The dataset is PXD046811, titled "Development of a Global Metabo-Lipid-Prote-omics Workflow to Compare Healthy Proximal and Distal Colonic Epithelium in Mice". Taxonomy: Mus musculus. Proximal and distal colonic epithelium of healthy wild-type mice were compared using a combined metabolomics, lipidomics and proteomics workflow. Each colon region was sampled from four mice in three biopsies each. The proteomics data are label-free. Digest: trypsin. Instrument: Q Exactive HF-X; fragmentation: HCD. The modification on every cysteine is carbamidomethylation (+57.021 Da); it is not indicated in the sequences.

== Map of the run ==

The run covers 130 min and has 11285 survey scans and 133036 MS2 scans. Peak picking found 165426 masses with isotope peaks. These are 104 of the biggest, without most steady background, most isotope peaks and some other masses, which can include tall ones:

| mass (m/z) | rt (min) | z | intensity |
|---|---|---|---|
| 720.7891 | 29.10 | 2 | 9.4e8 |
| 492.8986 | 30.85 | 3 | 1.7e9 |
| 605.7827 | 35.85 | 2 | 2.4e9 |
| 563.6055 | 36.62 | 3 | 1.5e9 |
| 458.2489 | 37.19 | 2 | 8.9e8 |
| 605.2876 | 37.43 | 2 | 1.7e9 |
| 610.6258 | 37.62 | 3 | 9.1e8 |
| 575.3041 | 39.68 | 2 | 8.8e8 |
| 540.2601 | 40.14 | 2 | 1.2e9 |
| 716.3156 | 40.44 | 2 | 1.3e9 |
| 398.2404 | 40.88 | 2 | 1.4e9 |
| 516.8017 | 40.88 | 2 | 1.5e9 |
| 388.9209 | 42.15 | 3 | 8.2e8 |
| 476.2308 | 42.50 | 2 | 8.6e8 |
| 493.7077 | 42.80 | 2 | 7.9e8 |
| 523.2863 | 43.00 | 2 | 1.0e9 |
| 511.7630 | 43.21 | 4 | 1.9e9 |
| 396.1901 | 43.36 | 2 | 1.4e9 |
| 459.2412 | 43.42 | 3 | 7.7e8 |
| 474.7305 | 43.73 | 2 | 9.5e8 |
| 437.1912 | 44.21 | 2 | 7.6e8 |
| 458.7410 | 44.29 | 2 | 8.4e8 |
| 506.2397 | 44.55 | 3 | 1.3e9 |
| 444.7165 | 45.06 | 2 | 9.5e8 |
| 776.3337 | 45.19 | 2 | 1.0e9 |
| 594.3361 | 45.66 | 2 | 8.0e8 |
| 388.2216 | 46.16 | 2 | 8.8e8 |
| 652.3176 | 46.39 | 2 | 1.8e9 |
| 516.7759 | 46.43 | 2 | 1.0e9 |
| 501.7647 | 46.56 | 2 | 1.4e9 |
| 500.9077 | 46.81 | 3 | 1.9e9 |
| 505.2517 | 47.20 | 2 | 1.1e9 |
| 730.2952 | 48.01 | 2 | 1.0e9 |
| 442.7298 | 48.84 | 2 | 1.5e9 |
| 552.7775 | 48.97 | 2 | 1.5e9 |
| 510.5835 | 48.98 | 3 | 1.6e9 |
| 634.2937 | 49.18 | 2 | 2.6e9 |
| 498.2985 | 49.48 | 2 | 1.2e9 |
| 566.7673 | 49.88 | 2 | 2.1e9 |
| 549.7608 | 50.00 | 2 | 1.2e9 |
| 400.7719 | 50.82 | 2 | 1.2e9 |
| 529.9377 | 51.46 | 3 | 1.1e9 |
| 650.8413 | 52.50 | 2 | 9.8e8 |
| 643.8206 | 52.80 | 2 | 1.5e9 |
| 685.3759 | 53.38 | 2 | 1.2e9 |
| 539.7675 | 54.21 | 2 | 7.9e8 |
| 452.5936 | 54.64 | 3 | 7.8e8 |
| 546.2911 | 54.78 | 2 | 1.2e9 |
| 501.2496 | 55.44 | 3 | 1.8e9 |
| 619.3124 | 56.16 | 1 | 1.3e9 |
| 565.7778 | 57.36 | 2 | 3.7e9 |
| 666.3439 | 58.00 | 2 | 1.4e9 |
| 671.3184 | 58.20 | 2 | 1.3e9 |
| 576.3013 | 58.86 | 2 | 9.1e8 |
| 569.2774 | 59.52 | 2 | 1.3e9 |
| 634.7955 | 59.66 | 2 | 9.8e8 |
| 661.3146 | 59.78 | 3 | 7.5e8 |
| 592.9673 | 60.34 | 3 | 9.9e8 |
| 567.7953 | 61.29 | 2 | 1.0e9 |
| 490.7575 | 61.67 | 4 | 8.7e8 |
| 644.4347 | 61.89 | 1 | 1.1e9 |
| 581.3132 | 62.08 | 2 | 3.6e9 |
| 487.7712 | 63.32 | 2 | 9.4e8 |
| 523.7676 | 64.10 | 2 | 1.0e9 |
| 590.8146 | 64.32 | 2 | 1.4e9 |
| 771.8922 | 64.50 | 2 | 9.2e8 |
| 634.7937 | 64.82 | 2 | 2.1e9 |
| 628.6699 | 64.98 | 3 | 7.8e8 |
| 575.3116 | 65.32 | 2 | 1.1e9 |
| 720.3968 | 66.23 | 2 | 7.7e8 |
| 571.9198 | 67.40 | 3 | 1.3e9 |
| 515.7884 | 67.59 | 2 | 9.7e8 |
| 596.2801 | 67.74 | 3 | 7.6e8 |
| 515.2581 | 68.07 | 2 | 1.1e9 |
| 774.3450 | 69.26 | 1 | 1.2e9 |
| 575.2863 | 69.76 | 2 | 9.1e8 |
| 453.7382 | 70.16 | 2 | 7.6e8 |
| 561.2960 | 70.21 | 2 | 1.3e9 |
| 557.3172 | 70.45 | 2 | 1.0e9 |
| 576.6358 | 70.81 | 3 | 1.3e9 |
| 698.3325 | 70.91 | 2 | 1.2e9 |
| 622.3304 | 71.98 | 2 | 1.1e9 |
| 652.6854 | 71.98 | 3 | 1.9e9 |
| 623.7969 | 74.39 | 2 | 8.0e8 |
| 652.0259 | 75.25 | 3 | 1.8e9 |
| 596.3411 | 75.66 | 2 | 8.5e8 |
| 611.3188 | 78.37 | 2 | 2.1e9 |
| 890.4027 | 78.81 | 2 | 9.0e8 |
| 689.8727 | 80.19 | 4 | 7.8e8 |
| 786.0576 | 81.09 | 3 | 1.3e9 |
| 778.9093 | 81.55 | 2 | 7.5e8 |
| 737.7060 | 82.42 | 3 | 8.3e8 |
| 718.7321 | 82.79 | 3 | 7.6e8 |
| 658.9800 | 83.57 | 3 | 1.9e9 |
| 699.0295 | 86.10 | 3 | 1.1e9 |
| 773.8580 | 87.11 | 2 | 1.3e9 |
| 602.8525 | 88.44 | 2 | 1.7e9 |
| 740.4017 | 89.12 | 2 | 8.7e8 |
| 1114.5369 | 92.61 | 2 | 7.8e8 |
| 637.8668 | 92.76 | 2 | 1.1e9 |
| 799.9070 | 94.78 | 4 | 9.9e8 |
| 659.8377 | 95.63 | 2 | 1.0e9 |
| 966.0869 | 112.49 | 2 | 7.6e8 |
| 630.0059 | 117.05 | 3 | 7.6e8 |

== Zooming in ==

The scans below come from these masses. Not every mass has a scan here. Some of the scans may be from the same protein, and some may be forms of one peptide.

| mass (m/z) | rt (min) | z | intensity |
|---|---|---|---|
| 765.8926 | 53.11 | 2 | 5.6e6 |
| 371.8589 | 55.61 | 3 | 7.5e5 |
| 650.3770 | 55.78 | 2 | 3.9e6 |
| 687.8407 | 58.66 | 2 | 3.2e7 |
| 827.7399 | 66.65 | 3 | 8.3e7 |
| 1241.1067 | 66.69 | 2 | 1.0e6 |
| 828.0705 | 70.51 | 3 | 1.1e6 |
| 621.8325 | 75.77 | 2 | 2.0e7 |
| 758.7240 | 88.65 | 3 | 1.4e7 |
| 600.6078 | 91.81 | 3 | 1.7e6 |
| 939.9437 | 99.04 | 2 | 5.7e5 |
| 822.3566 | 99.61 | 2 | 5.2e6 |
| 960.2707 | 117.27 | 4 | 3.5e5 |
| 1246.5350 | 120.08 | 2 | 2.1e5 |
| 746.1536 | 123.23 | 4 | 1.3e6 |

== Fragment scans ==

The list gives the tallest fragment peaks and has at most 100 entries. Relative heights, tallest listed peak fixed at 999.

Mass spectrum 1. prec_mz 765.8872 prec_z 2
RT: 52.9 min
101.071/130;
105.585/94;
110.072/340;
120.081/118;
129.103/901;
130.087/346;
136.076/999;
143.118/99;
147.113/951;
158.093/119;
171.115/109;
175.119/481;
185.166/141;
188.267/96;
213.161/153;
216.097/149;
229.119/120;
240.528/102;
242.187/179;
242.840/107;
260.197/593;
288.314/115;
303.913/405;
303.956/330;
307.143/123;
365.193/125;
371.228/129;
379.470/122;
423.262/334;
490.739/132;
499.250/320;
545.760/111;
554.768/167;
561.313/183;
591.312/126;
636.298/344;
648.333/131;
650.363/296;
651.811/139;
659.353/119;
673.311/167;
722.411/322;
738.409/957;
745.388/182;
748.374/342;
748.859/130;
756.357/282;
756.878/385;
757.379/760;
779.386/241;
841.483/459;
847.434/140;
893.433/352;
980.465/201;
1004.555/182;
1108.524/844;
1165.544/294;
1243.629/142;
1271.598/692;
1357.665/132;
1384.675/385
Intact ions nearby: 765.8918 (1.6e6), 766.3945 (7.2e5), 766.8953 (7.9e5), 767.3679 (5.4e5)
Candidate: RLYQSMNSQYLK
Chance of being right: 90%
From: Lysosomal protective protein (Ctsa, P16675)
Fragment matches: [(101.071, "immonium Q"), (129.103, "y1-H2O"), (130.087, "y1-NH3"), (136.076, "immonium Y"), (147.113, "y1"), (216.097, "int. QS"), (242.187, "y2-H2O"), (260.197, "y2"), (423.262, "y3"), (490.739, "b8^2"), (545.760, "b9-H2O^2"), (554.768, "b9^2"), (561.313, "b4"), (636.298, "b10^2"), (756.878, "p-H2O^2"), (757.379, "p-NH3^2"), (779.386, "b6"), (893.433, "b7"), (980.465, "b8"), (1108.524, "b9"), (1271.598, "b10"), (1357.665, "y11-NH3"), (1384.675, "b11")]

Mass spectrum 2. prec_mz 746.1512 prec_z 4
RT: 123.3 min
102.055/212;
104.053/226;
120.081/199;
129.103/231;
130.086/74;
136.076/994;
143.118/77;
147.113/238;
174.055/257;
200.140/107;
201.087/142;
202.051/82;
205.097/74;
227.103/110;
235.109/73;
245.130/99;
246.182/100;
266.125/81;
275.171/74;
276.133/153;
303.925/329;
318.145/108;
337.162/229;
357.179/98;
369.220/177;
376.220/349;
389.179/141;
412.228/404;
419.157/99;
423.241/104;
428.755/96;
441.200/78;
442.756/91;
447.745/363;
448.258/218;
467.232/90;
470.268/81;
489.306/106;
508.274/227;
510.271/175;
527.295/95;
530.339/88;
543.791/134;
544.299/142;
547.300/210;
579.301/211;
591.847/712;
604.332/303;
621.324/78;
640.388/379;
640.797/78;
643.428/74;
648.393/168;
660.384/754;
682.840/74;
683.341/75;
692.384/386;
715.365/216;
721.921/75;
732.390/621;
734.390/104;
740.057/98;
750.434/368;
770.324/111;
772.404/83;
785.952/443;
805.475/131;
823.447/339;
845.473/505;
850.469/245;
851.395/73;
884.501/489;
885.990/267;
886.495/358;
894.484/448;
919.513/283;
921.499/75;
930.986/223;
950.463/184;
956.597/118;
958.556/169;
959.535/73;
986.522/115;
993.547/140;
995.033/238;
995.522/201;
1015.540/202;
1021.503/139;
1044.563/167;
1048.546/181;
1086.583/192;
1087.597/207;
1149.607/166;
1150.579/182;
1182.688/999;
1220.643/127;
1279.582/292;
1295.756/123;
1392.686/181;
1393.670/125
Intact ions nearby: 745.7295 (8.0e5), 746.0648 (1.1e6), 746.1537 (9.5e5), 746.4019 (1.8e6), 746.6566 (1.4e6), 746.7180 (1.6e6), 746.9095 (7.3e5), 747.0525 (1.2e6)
Candidate: GHAAPILYAVW(diox)AEAGFLPEAELLNLRK
Chance of being right: 90%
From: Transketolase (Tkt, P40142)
Fragment matches: [(102.055, "immonium E"), (120.081, "immonium F"), (129.103, "y1-H2O"), (130.086, "y1-NH3"), (136.076, "immonium Y"), (147.113, "y1"), (200.140, "y3-NH3^2"), (201.087, "int. AE"), (205.097, "int. GF"), (227.103, "int. PE"), (235.109, "int. YA"), (266.125, "b3"), (276.133, "int. AGF"), (318.145, "int. VW(diox)"), (337.162, "b4"), (389.179, "int. AVW(diox)"), (412.228, "b8^2"), (419.157, "int. W(diox)AE"), (447.745, "b9^2"), (530.339, "y4"), (547.300, "b6"), (591.847, "y10^2"), (643.428, "y5"), (648.393, "y11^2"), (660.384, "b7"), (721.921, "y12^2"), (750.434, "y13^2"), (785.952, "y14^2"), (823.447, "b8"), (850.469, "y15^2"), (885.990, "y16^2"), (886.495, "y16^2 iso1"), (894.484, "b9"), (956.597, "y8"), (986.522, "y17-NH3^2"), (993.547, "b10"), (995.033, "y17^2"), (1044.563, "y18^2"), (1182.688, "y10"), (1295.756, "y11")]

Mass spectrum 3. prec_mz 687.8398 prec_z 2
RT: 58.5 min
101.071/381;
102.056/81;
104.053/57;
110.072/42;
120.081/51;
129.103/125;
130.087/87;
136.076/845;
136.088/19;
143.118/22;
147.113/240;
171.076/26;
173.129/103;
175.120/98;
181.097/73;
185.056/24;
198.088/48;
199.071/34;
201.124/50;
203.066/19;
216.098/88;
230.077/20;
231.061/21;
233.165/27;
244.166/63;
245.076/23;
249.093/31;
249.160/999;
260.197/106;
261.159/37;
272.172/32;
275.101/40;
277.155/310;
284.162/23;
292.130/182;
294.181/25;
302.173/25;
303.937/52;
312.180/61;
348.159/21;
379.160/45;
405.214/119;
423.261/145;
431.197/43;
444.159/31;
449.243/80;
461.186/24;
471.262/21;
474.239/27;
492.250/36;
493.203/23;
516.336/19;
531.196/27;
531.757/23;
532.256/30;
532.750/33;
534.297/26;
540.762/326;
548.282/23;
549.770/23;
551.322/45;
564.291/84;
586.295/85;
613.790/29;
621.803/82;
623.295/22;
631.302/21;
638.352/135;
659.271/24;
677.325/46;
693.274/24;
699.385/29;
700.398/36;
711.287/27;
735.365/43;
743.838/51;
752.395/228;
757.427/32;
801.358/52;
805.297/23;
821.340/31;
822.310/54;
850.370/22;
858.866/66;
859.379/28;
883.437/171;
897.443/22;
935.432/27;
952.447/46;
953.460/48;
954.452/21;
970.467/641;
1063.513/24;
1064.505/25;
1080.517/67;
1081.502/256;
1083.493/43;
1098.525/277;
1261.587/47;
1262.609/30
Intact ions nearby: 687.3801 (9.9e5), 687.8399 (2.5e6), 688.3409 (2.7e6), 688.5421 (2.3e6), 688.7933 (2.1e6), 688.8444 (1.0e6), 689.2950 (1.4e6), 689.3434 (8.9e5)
Against scan 1, this peptide measures about 156.09 Da lighter. Recurring here: scan 1's y1, y2 and y3. Moved by the same mass: that scan's b4 to 405.214 (b3 here).
Candidate: LYQSMNSQYLK
Chance of being right: 99%
From: Lysosomal protective protein (Ctsa, P16675)
Fragment matches: [(101.071, "immonium Q"), (104.053, "immonium M"), (129.103, "y1-H2O"), (130.087, "y1-NH3"), (136.076, "immonium Y"), (147.113, "y1"), (198.088, "int. QS-H2O"), (216.098, "int. QS"), (249.160, "a2"), (260.197, "y2"), (277.155, "b2"), (292.130, "int. YQ"), (379.160, "int. YQS"), (405.214, "b3"), (423.261, "y3"), (474.239, "b4-H2O"), (492.250, "b4"), (493.203, "int. NSQY"), (534.297, "y4-NH3"), (540.762, "y9-H2O^2"), (549.770, "y9^2"), (551.322, "y4"), (631.302, "y10^2"), (638.352, "y5"), (735.365, "y6-NH3"), (752.395, "y6"), (883.437, "y7"), (970.467, "y8"), (1080.517, "y9-H2O"), (1081.502, "y9-NH3"), (1098.525, "y9"), (1261.587, "y10")]

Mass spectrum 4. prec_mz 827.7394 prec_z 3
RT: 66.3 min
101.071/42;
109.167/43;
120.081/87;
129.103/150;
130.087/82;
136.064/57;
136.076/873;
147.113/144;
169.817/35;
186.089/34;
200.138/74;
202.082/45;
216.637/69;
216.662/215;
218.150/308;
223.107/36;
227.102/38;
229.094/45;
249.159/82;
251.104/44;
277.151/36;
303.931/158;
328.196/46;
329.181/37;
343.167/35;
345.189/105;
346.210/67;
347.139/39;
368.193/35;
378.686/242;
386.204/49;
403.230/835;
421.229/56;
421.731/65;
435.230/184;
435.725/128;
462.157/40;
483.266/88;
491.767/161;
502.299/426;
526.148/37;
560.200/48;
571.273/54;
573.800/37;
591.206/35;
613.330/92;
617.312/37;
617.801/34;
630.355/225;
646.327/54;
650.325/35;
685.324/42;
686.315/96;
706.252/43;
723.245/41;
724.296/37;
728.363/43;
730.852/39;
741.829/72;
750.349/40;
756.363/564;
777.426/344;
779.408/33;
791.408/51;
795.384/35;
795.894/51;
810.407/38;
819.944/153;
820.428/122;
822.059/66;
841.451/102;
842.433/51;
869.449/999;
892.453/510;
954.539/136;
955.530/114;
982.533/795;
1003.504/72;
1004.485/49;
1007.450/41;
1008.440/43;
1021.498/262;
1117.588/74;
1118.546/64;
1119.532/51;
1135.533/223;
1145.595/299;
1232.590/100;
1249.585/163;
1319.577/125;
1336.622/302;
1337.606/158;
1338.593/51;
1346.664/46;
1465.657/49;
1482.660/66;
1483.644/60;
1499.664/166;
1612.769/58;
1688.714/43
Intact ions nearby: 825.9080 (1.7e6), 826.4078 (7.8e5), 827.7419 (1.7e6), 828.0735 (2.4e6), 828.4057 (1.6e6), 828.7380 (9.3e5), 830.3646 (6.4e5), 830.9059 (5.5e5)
Candidate: TSRPENAIIYSNNEDFQVGQAK
Chance of being right: 99%
From: Transketolase (Tkt, P40142)
Fragment matches: [(101.071, "immonium Q"), (120.081, "immonium F"), (129.103, "y1-H2O"), (130.087, "y1-NH3"), (136.076, "immonium Y"), (147.113, "y1"), (186.089, "int. NA"), (200.138, "y2-H2O"), (202.082, "int. SN"), (218.150, "y2"), (223.107, "int. YS-CO"), (227.102, "int. PE"), (229.094, "int. NN"), (251.104, "int. YS"), (328.196, "y3-H2O"), (329.181, "y3-NH3"), (343.167, "b6^2"), (345.189, "b3"), (346.210, "y3"), (378.686, "b7^2"), (386.204, "y4-NH3"), (403.230, "y4"), (435.230, "b8^2"), (491.767, "b9^2"), (502.299, "y5"), (613.330, "y6-NH3"), (630.355, "y6"), (685.324, "b6"), (730.852, "b13^2"), (741.829, "y13-NH3^2"), (750.349, "y13^2"), (756.363, "b7"), (777.426, "y7"), (795.384, "b14^2"), (822.059, "p-NH3^3"), (841.451, "a8"), (869.449, "b8"), (892.453, "y8"), (954.539, "a9"), (982.533, "b9"), (1021.498, "y9"), (1135.533, "y10"), (1145.595, "b10"), (1249.585, "y11"), (1319.577, "y12-NH3"), (1336.622, "y12"), (1346.664, "b12"), (1482.660, "y13-NH3"), (1499.664, "y13"), (1612.769, "y14")]

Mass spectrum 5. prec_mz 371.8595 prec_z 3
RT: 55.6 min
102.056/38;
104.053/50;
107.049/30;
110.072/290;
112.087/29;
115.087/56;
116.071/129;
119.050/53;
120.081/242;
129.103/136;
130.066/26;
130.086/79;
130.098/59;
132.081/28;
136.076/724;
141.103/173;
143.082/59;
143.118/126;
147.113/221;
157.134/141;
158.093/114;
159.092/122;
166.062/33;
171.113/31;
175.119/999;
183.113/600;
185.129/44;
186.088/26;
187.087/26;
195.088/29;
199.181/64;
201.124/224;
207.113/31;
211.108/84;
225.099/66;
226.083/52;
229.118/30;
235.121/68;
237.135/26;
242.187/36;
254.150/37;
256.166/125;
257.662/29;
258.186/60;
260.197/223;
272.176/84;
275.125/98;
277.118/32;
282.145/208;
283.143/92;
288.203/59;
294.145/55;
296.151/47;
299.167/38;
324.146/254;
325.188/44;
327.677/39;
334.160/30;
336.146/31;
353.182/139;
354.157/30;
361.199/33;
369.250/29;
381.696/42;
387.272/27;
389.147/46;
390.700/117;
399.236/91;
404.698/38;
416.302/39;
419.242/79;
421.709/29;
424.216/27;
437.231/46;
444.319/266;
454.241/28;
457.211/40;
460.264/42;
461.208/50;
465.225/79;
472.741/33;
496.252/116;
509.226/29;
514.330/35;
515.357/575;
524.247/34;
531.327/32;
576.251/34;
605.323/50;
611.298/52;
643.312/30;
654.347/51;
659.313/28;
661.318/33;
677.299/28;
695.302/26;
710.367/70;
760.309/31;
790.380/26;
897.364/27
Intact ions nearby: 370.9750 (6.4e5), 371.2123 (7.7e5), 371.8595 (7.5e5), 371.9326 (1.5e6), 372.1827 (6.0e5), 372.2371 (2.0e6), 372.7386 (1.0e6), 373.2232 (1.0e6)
Candidate: ALSGMGHVWR
Chance of being right: 99%
From: tRNA (guanine(6)-N(2))-methyltransferase THUMP3 (Thumpd3, P97770)
Fragment matches: [(104.053, "immonium M"), (110.072, "immonium H"), (112.087, "immonium R-NH3"), (157.134, "a2"), (158.093, "y1-NH3"), (159.092, "immonium W"), (175.119, "y1"), (185.129, "b2"), (254.150, "b3-H2O"), (299.167, "y4^2"), (327.677, "y5^2"), (361.199, "y2"), (421.709, "y7^2"), (460.264, "y3"), (465.225, "y8^2"), (654.347, "y5")]

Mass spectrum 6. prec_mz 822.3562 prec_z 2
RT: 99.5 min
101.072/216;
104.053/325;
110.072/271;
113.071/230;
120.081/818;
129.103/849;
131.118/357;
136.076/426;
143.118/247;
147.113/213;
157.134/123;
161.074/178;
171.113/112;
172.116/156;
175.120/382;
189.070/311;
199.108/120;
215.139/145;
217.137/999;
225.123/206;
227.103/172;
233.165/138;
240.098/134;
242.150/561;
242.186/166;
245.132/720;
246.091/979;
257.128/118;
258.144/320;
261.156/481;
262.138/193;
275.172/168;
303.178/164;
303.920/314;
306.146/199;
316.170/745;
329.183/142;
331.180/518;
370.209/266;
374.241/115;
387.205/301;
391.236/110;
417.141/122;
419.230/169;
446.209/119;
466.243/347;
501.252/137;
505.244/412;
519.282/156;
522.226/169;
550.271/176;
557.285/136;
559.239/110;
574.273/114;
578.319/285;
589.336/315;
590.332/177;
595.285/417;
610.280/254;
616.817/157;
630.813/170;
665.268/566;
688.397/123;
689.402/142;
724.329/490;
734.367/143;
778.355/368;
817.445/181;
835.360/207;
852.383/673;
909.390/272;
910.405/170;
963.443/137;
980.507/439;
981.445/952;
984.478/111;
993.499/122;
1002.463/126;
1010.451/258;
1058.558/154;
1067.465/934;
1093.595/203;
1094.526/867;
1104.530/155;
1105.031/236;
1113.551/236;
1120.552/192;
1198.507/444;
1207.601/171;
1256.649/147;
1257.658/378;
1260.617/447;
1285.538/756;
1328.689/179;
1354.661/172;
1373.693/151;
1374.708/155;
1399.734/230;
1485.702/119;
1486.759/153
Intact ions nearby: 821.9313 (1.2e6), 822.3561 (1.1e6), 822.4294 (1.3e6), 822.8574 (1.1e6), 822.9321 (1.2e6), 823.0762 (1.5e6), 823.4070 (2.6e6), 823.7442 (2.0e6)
Candidate: GMGLSMGTMICGWDK
Chance of being right: 99%
From: Proteasome subunit beta type-5 (Psmb5, O55234)
Fragment matches: [(104.053, "immonium M"), (129.103, "y1-H2O"), (147.113, "y1"), (161.074, "a2"), (189.070, "b2"), (246.091, "b3"), (258.144, "int. GLS"), (262.138, "y2"), (446.209, "b5"), (505.244, "y4"), (559.239, "b6-H2O"), (665.268, "y5"), (778.355, "y6"), (909.390, "y7"), (1010.451, "y8"), (1067.465, "y9"), (1198.507, "y10"), (1285.538, "y11")]
Probably mixed in: LQQLFNHTMFILEQEEYQR/3 at m/z 823.07, with y1 175.120, b2 242.150, y2 303.178, b3 370.209, y3 466.243, y4 595.285, y5 724.329, y6 852.383, b9 1113.551, y9 1207.601, b10 1260.617, y10 1354.661, y11 1485.702

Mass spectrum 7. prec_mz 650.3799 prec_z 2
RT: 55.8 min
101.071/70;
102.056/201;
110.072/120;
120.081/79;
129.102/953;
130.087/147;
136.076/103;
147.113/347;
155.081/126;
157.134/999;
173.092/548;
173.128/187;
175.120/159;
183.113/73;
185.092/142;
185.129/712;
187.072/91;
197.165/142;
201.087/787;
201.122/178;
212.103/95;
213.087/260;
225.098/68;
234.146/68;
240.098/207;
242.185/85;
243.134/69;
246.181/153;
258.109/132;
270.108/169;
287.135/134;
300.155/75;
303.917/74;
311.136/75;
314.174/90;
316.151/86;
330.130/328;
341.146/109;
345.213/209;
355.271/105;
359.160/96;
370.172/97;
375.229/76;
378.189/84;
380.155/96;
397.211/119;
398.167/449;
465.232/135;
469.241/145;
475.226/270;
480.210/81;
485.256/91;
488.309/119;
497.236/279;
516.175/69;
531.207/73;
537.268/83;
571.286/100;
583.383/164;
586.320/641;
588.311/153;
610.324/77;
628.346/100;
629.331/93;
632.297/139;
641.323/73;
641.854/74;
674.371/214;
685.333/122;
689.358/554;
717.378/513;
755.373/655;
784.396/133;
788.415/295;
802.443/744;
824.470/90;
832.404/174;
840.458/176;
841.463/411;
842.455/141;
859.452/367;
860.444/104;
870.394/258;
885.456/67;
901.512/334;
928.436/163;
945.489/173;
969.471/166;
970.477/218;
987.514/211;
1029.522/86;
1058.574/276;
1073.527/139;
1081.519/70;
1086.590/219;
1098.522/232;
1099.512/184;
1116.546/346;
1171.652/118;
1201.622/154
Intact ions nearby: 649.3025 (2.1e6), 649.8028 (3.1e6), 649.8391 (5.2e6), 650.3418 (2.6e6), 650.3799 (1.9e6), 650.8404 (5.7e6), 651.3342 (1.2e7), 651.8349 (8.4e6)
Candidate: KLLLDPSSTPTK
Chance of being right: 90%
From: Ragulator complex protein LAMTOR1 (Lamtor1, Q9CQ22)
Fragment matches: [(129.102, "y1-H2O"), (130.087, "y1-NH3"), (147.113, "y1"), (242.185, "b2"), (345.213, "y3"), (355.271, "b3"), (375.229, "b7-H2O^2"), (583.383, "b5"), (717.378, "y7"), (832.404, "y8"), (945.489, "y9"), (1058.574, "y10"), (1171.652, "y11")]
Probably mixed in: ALEQANGELEVK/2 at m/z 650.84, with b2 185.129, y2 246.181, b3 314.174, y4 488.309, y6 674.371, y7 788.415, y8 859.452, y9 987.514

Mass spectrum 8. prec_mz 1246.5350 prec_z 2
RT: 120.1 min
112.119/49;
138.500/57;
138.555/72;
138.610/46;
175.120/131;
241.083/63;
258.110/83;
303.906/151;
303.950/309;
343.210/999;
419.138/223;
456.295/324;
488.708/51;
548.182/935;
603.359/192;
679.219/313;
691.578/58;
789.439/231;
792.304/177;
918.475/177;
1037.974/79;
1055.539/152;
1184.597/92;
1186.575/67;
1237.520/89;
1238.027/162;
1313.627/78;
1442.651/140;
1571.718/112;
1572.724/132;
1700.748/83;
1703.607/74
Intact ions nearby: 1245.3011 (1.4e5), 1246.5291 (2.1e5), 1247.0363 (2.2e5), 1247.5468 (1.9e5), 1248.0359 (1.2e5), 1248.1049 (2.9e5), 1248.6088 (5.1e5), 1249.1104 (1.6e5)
Candidate: CFQ(-nh3)EMLEEEEEHEWFIPAR
Chance of being right: 75%
Competing matches: none of these [25%]
From: Polyadenylate-binding protein-interacting protein 2 (Paip2, Q9D6V8), if the peptide is right
Fragment matches: [(175.120, "y1"), (241.083, "int. Q(-nh3)E"), (343.210, "y3"), (419.138, "b3"), (456.295, "y4"), (548.182, "b4"), (603.359, "y5"), (679.219, "b5"), (789.439, "y6"), (792.304, "b6"), (918.475, "y7"), (1055.539, "y8"), (1184.597, "y9"), (1237.520, "p-H2O^2"), (1238.027, "p-NH3^2"), (1313.627, "y10"), (1442.651, "y11"), (1571.718, "y12"), (1572.724, "y12 iso1"), (1700.748, "y13"), (1703.607, "b13")]

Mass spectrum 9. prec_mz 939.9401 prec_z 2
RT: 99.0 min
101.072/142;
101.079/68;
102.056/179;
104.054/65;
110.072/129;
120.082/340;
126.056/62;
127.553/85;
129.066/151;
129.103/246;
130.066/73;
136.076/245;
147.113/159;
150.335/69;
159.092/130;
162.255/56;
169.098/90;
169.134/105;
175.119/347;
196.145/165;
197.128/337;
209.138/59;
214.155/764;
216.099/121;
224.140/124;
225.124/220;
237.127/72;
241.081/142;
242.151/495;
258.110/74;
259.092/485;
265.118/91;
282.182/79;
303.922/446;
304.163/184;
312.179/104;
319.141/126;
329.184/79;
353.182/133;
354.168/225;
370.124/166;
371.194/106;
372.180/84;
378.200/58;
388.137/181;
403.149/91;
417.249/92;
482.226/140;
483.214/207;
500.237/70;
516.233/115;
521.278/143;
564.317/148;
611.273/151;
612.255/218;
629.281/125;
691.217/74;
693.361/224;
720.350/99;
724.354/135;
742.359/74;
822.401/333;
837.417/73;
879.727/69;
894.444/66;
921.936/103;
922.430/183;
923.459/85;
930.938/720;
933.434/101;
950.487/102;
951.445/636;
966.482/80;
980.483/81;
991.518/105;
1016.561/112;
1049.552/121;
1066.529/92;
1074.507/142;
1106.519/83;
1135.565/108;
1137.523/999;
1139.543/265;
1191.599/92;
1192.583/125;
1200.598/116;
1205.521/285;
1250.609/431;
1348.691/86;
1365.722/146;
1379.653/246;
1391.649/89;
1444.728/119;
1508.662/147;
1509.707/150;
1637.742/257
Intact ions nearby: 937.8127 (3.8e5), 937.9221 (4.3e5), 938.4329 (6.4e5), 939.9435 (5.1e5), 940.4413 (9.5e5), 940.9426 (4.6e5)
Candidate: QIEEELWEEEFIER
Chance of being right: 99%
From: Polyadenylate-binding protein-interacting protein 2 (Paip2, Q9D6V8)
Fragment matches: [(101.072, "a1"), (102.056, "immonium E"), (120.082, "immonium F"), (159.092, "immonium W"), (175.119, "y1"), (214.155, "a2"), (224.140, "b2-H2O"), (225.124, "b2-NH3"), (241.081, "int. EE-H2O"), (242.151, "b2"), (259.092, "int. EE"), (304.163, "y2"), (353.182, "b3-H2O"), (354.168, "b3-NH3"), (370.124, "int. EEE-H2O"), (371.194, "b3"), (372.180, "int. IEE"), (388.137, "int. EEE"), (417.249, "y3"), (482.226, "b4-H2O"), (483.214, "b4-NH3"), (500.237, "b4"), (564.317, "y4"), (611.273, "b5-H2O"), (612.255, "b5-NH3"), (629.281, "b5"), (693.361, "y5"), (724.354, "b6-H2O"), (742.359, "b6"), (822.401, "y6"), (930.938, "p-H2O^2"), (933.434, "y7-H2O"), (951.445, "y7"), (1137.523, "y8"), (1250.609, "y9"), (1379.653, "y10"), (1637.742, "y12")]

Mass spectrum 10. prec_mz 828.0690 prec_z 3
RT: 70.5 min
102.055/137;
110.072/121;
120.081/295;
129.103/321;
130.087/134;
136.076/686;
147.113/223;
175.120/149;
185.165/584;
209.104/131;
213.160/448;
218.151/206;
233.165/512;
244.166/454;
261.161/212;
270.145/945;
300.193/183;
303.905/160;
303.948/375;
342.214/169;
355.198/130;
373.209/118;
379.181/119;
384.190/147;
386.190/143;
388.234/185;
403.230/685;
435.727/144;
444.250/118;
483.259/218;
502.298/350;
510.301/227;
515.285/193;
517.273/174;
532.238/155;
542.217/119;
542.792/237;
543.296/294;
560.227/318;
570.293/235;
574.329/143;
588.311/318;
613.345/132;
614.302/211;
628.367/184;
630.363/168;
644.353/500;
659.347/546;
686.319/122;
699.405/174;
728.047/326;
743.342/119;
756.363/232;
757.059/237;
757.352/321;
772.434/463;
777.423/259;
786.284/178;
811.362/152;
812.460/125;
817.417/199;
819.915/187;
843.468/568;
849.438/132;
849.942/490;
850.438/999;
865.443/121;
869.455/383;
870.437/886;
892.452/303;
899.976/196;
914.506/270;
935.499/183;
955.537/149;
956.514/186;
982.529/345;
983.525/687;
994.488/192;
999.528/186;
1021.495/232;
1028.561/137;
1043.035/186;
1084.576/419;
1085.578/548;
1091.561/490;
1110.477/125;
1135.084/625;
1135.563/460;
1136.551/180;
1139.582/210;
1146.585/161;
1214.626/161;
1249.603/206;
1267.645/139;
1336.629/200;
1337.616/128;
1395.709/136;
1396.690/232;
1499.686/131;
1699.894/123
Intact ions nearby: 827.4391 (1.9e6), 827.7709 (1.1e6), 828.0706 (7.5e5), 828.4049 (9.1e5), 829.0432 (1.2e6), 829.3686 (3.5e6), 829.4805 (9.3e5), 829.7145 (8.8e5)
Against scan 4, this peptide measures about 0.99 Da heavier. Recurring here: scan 4's y5, y6, y7, y8, y9, y11, y12 and y13. Shifted by that mass, divided by the ion's charge: scan 4's b6 to 686.319, b7 to 757.352, b7^2 to 379.181, b8 to 870.437, b8^2 to 435.727.
Candidate: TSRPEN(deam)AIIYSNNEDFQVGQAK
Chance of being right: 90%
From: Transketolase (Tkt, P40142)
Fragment matches: [(102.055, "immonium E"), (120.081, "immonium F"), (129.103, "y1-H2O"), (130.087, "y1-NH3"), (136.076, "immonium Y"), (147.113, "y1"), (218.151, "y2"), (379.181, "b7^2"), (403.230, "y4"), (435.727, "b8^2"), (483.259, "b9-H2O^2"), (502.298, "y5"), (613.345, "y6-NH3"), (630.363, "y6"), (686.319, "b6"), (757.352, "b7"), (777.423, "y7"), (870.437, "b8"), (892.452, "y8"), (983.525, "b9"), (1021.495, "y9"), (1135.563, "y10"), (1146.585, "b10"), (1249.603, "y11"), (1336.629, "y12"), (1499.686, "y13")]

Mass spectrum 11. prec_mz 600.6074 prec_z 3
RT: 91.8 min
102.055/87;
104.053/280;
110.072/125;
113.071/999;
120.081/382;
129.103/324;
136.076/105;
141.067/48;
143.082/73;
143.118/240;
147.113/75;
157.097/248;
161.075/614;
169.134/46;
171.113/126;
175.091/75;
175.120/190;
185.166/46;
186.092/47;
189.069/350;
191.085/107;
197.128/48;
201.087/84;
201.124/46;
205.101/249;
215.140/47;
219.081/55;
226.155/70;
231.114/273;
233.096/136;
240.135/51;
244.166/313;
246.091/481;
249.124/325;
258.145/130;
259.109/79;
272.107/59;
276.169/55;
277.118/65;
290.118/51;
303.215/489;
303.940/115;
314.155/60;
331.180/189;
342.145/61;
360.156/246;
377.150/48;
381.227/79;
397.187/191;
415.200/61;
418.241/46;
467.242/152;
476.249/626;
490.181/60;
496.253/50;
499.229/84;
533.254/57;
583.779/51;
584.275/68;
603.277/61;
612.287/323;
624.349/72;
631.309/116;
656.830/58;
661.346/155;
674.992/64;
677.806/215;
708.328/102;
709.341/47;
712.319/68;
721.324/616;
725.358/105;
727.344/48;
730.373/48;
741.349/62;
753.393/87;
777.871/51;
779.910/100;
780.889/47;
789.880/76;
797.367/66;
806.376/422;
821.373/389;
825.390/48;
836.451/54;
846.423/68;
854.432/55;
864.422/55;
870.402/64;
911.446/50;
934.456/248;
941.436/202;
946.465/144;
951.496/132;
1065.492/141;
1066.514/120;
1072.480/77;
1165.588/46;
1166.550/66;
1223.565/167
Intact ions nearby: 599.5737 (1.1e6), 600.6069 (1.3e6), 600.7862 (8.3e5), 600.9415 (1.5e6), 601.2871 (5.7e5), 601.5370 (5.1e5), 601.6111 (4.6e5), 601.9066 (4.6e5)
Compared with scan 6, the neutral mass is about 156.10 Da heavier. Recurring here: scan 6's b2 and b3. Moved by the same mass: that scan's y1 to 303.215 (y2 here), y2 to 418.241 (y3 here), y4 to 661.346 (y5 here), y5 to 821.373 (y6 here), y6 to 934.456 (y7 here).
Candidate: GMGLSMGTMICGWDKR
Chance of being right: 99%
From: Proteasome subunit beta type-5 (Psmb5, O55234)
Fragment matches: [(104.053, "immonium M"), (161.075, "a2"), (175.120, "y1"), (189.069, "b2"), (240.135, "int. GLS-H2O"), (246.091, "b3"), (258.145, "int. GLS"), (272.107, "int. MGT-H2O"), (290.118, "int. MGT"), (303.215, "y2"), (377.150, "int. SMGT"), (418.241, "y3"), (533.254, "y8^2"), (583.779, "y9^2"), (603.277, "y10-H2O^2"), (612.287, "y10^2"), (661.346, "y5"), (677.806, "y11^2"), (712.319, "y12-H2O^2"), (721.324, "y12^2"), (777.871, "y13^2"), (797.367, "y14-H2O^2"), (806.376, "y14^2"), (821.373, "y6"), (934.456, "y7"), (1065.492, "y8"), (1166.550, "y9"), (1223.565, "y10")]
Probably mixed in: EFTMAEIEHFVDPTEKDHPK/4 at m/z 600.78, with y1 147.113, y2 244.166, b2 277.118, y3 381.227, y4 496.253, y5 624.349, y6 753.393, y7 854.432, y8 951.496, y9 1066.514, y10 1165.588

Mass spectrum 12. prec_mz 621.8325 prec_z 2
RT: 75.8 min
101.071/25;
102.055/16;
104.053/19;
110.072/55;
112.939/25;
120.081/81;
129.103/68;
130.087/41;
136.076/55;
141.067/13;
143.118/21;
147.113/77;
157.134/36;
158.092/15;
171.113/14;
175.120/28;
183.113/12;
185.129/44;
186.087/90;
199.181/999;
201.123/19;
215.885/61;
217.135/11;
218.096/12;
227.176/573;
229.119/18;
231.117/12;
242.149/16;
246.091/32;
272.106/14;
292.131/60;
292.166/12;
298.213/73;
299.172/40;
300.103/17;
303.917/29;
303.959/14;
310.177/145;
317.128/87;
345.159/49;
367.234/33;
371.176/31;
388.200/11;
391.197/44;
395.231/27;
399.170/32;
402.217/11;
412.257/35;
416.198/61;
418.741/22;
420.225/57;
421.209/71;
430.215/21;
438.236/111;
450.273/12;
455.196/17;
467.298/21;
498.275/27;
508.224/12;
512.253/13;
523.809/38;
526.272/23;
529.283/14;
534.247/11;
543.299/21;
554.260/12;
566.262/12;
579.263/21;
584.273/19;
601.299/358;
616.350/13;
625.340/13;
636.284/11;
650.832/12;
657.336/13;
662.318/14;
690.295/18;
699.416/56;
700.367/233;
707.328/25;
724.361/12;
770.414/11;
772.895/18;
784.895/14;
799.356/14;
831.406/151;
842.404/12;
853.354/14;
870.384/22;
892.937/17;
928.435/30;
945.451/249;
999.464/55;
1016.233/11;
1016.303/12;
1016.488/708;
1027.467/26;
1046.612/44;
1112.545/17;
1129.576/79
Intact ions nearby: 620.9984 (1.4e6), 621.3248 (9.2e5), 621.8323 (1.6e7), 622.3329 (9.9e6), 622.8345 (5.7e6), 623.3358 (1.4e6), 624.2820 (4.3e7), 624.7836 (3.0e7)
Candidate: LLANMVYQYK
Chance of being right: 99%
From: Proteasome subunit beta type-5 (Psmb5, O55234)
Fragment matches: [(101.071, "immonium Q"), (104.053, "immonium M"), (129.103, "y1-H2O"), (130.087, "y1-NH3"), (136.076, "immonium Y"), (147.113, "y1"), (157.134, "int. LA-CO"), (158.092, "int. AN-CO"), (185.129, "int. LA"), (186.087, "int. AN"), (199.181, "a2"), (218.096, "int. NM-CO"), (227.176, "b2"), (231.117, "int. MV"), (246.091, "int. NM"), (292.131, "int. YQ"), (292.166, "y2-H2O"), (298.213, "b3"), (299.172, "int. LAN"), (310.177, "y2"), (317.128, "int. ANM"), (345.159, "int. NMV"), (391.197, "int. VYQ"), (395.231, "b4-NH3"), (412.257, "b4"), (416.198, "int. ANMV"), (420.225, "y3-H2O"), (421.209, "y3-NH3"), (430.215, "int. LANM"), (438.236, "y3"), (455.196, "int. YQY"), (508.224, "int. NMVY"), (526.272, "b5-NH3"), (543.299, "b5"), (554.260, "int. VYQY"), (584.273, "y4-NH3"), (601.299, "y4"), (625.340, "b6-NH3"), (700.367, "y5"), (831.406, "y6"), (945.451, "y7"), (999.464, "y8-NH3"), (1016.488, "y8"), (1112.545, "y9-NH3"), (1129.576, "y9")]

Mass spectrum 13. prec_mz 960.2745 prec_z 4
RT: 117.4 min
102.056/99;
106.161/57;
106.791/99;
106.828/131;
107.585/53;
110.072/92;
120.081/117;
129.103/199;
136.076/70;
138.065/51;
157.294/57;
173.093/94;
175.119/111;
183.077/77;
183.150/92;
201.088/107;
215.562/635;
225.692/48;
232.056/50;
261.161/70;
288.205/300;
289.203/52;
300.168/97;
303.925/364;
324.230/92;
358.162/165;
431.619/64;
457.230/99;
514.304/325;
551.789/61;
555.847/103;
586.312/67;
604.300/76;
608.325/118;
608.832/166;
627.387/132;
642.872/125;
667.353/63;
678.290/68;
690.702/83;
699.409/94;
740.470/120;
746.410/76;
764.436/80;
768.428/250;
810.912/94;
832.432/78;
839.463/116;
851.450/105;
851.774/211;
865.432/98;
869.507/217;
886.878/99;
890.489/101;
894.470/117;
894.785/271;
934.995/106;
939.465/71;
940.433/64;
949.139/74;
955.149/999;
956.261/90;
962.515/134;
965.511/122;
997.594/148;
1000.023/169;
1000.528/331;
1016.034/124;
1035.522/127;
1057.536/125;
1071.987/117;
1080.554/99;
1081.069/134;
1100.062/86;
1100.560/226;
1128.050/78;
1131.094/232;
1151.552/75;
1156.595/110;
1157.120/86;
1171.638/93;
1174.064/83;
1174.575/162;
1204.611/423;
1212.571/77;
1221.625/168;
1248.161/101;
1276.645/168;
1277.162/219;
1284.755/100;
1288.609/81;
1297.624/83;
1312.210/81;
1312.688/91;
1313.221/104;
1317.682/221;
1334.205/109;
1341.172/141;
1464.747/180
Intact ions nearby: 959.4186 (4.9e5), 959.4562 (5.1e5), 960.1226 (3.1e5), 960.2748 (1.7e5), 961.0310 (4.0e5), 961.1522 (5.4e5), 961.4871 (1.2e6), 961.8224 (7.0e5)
Candidate: SREIFLSQPILLELEAPLKICGDIHGQYTDLLR
Chance of being right: 90%
From: Serine/threonine-protein phosphatase PP1-beta catalytic subunit (Ppp1cb, P62141)
Fragment matches: [(102.056, "immonium E"), (110.072, "immonium H"), (120.081, "immonium F"), (136.076, "immonium Y"), (175.119, "y1"), (288.205, "y2"), (551.789, "y9^2"), (608.325, "y10^2"), (608.832, "y10^2 iso1"), (642.872, "b11^2"), (690.702, "y18^3"), (699.409, "b12^2"), (746.410, "b6"), (764.436, "b20^3"), (890.489, "y7-H2O"), (965.511, "y8"), (1000.023, "y17^2"), (1000.528, "y17^2 iso1"), (1100.062, "y19^2"), (1156.595, "y20^2"), (1171.638, "b10"), (1284.755, "b11"), (1312.210, "b23^2"), (1312.688, "y11-H2O"), (1334.205, "y23^2")]

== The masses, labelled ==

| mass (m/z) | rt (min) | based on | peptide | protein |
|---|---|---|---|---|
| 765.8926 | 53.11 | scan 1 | RLYQSMNSQYLK | Ctsa |
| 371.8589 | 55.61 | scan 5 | ALSGMGHVWR | Thumpd3 |
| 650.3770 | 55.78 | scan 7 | KLLLDPSSTPTK | Lamtor1 |
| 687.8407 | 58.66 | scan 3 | LYQSMNSQYLK | Ctsa |
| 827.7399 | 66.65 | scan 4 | TSRPENAIIYSNNEDFQVGQAK | Tkt |
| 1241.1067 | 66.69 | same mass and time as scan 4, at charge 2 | TSRPENAIIYSNNEDFQVGQAK | Tkt |
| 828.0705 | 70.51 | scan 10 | TSRPEN(deam)AIIYSNNEDFQVGQAK | Tkt |
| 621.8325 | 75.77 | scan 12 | LLANMVYQYK | Psmb5 |
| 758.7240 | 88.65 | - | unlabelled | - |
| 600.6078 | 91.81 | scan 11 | GMGLSMGTMICGWDKR | Psmb5 |
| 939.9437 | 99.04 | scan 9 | QIEEELWEEEFIER | Paip2 |
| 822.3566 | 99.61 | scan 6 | GMGLSMGTMICGWDK | Psmb5 |
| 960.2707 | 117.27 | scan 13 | SREIFLSQPILLELEAPLKICGDIHGQYTDLLR | Ppp1cb |
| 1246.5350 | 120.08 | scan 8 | CFQ(-nh3)EMLEEEEEHEWFIPAR (uncertain) | Paip2, if the peptide is right |
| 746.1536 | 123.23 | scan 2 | GHAAPILYAVW(diox)AEAGFLPEAELLNLRK | Tkt |

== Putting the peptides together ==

- Scans 1 and 3: 2 peptides of Lysosomal protective protein (Ctsa, P16675). These scans cover residues 366-377 of its 474 residues.
- Scans 2, 4 and 10: 2 peptides of Transketolase (Tkt, P40142). These scans cover residues 76-102 and 472-493 of its 623 residues.
- Scans 6, 11 and 12: 3 peptides of Proteasome subunit beta type-5 (Psmb5, O55234). These scans cover residues 141-166 of its 264 residues.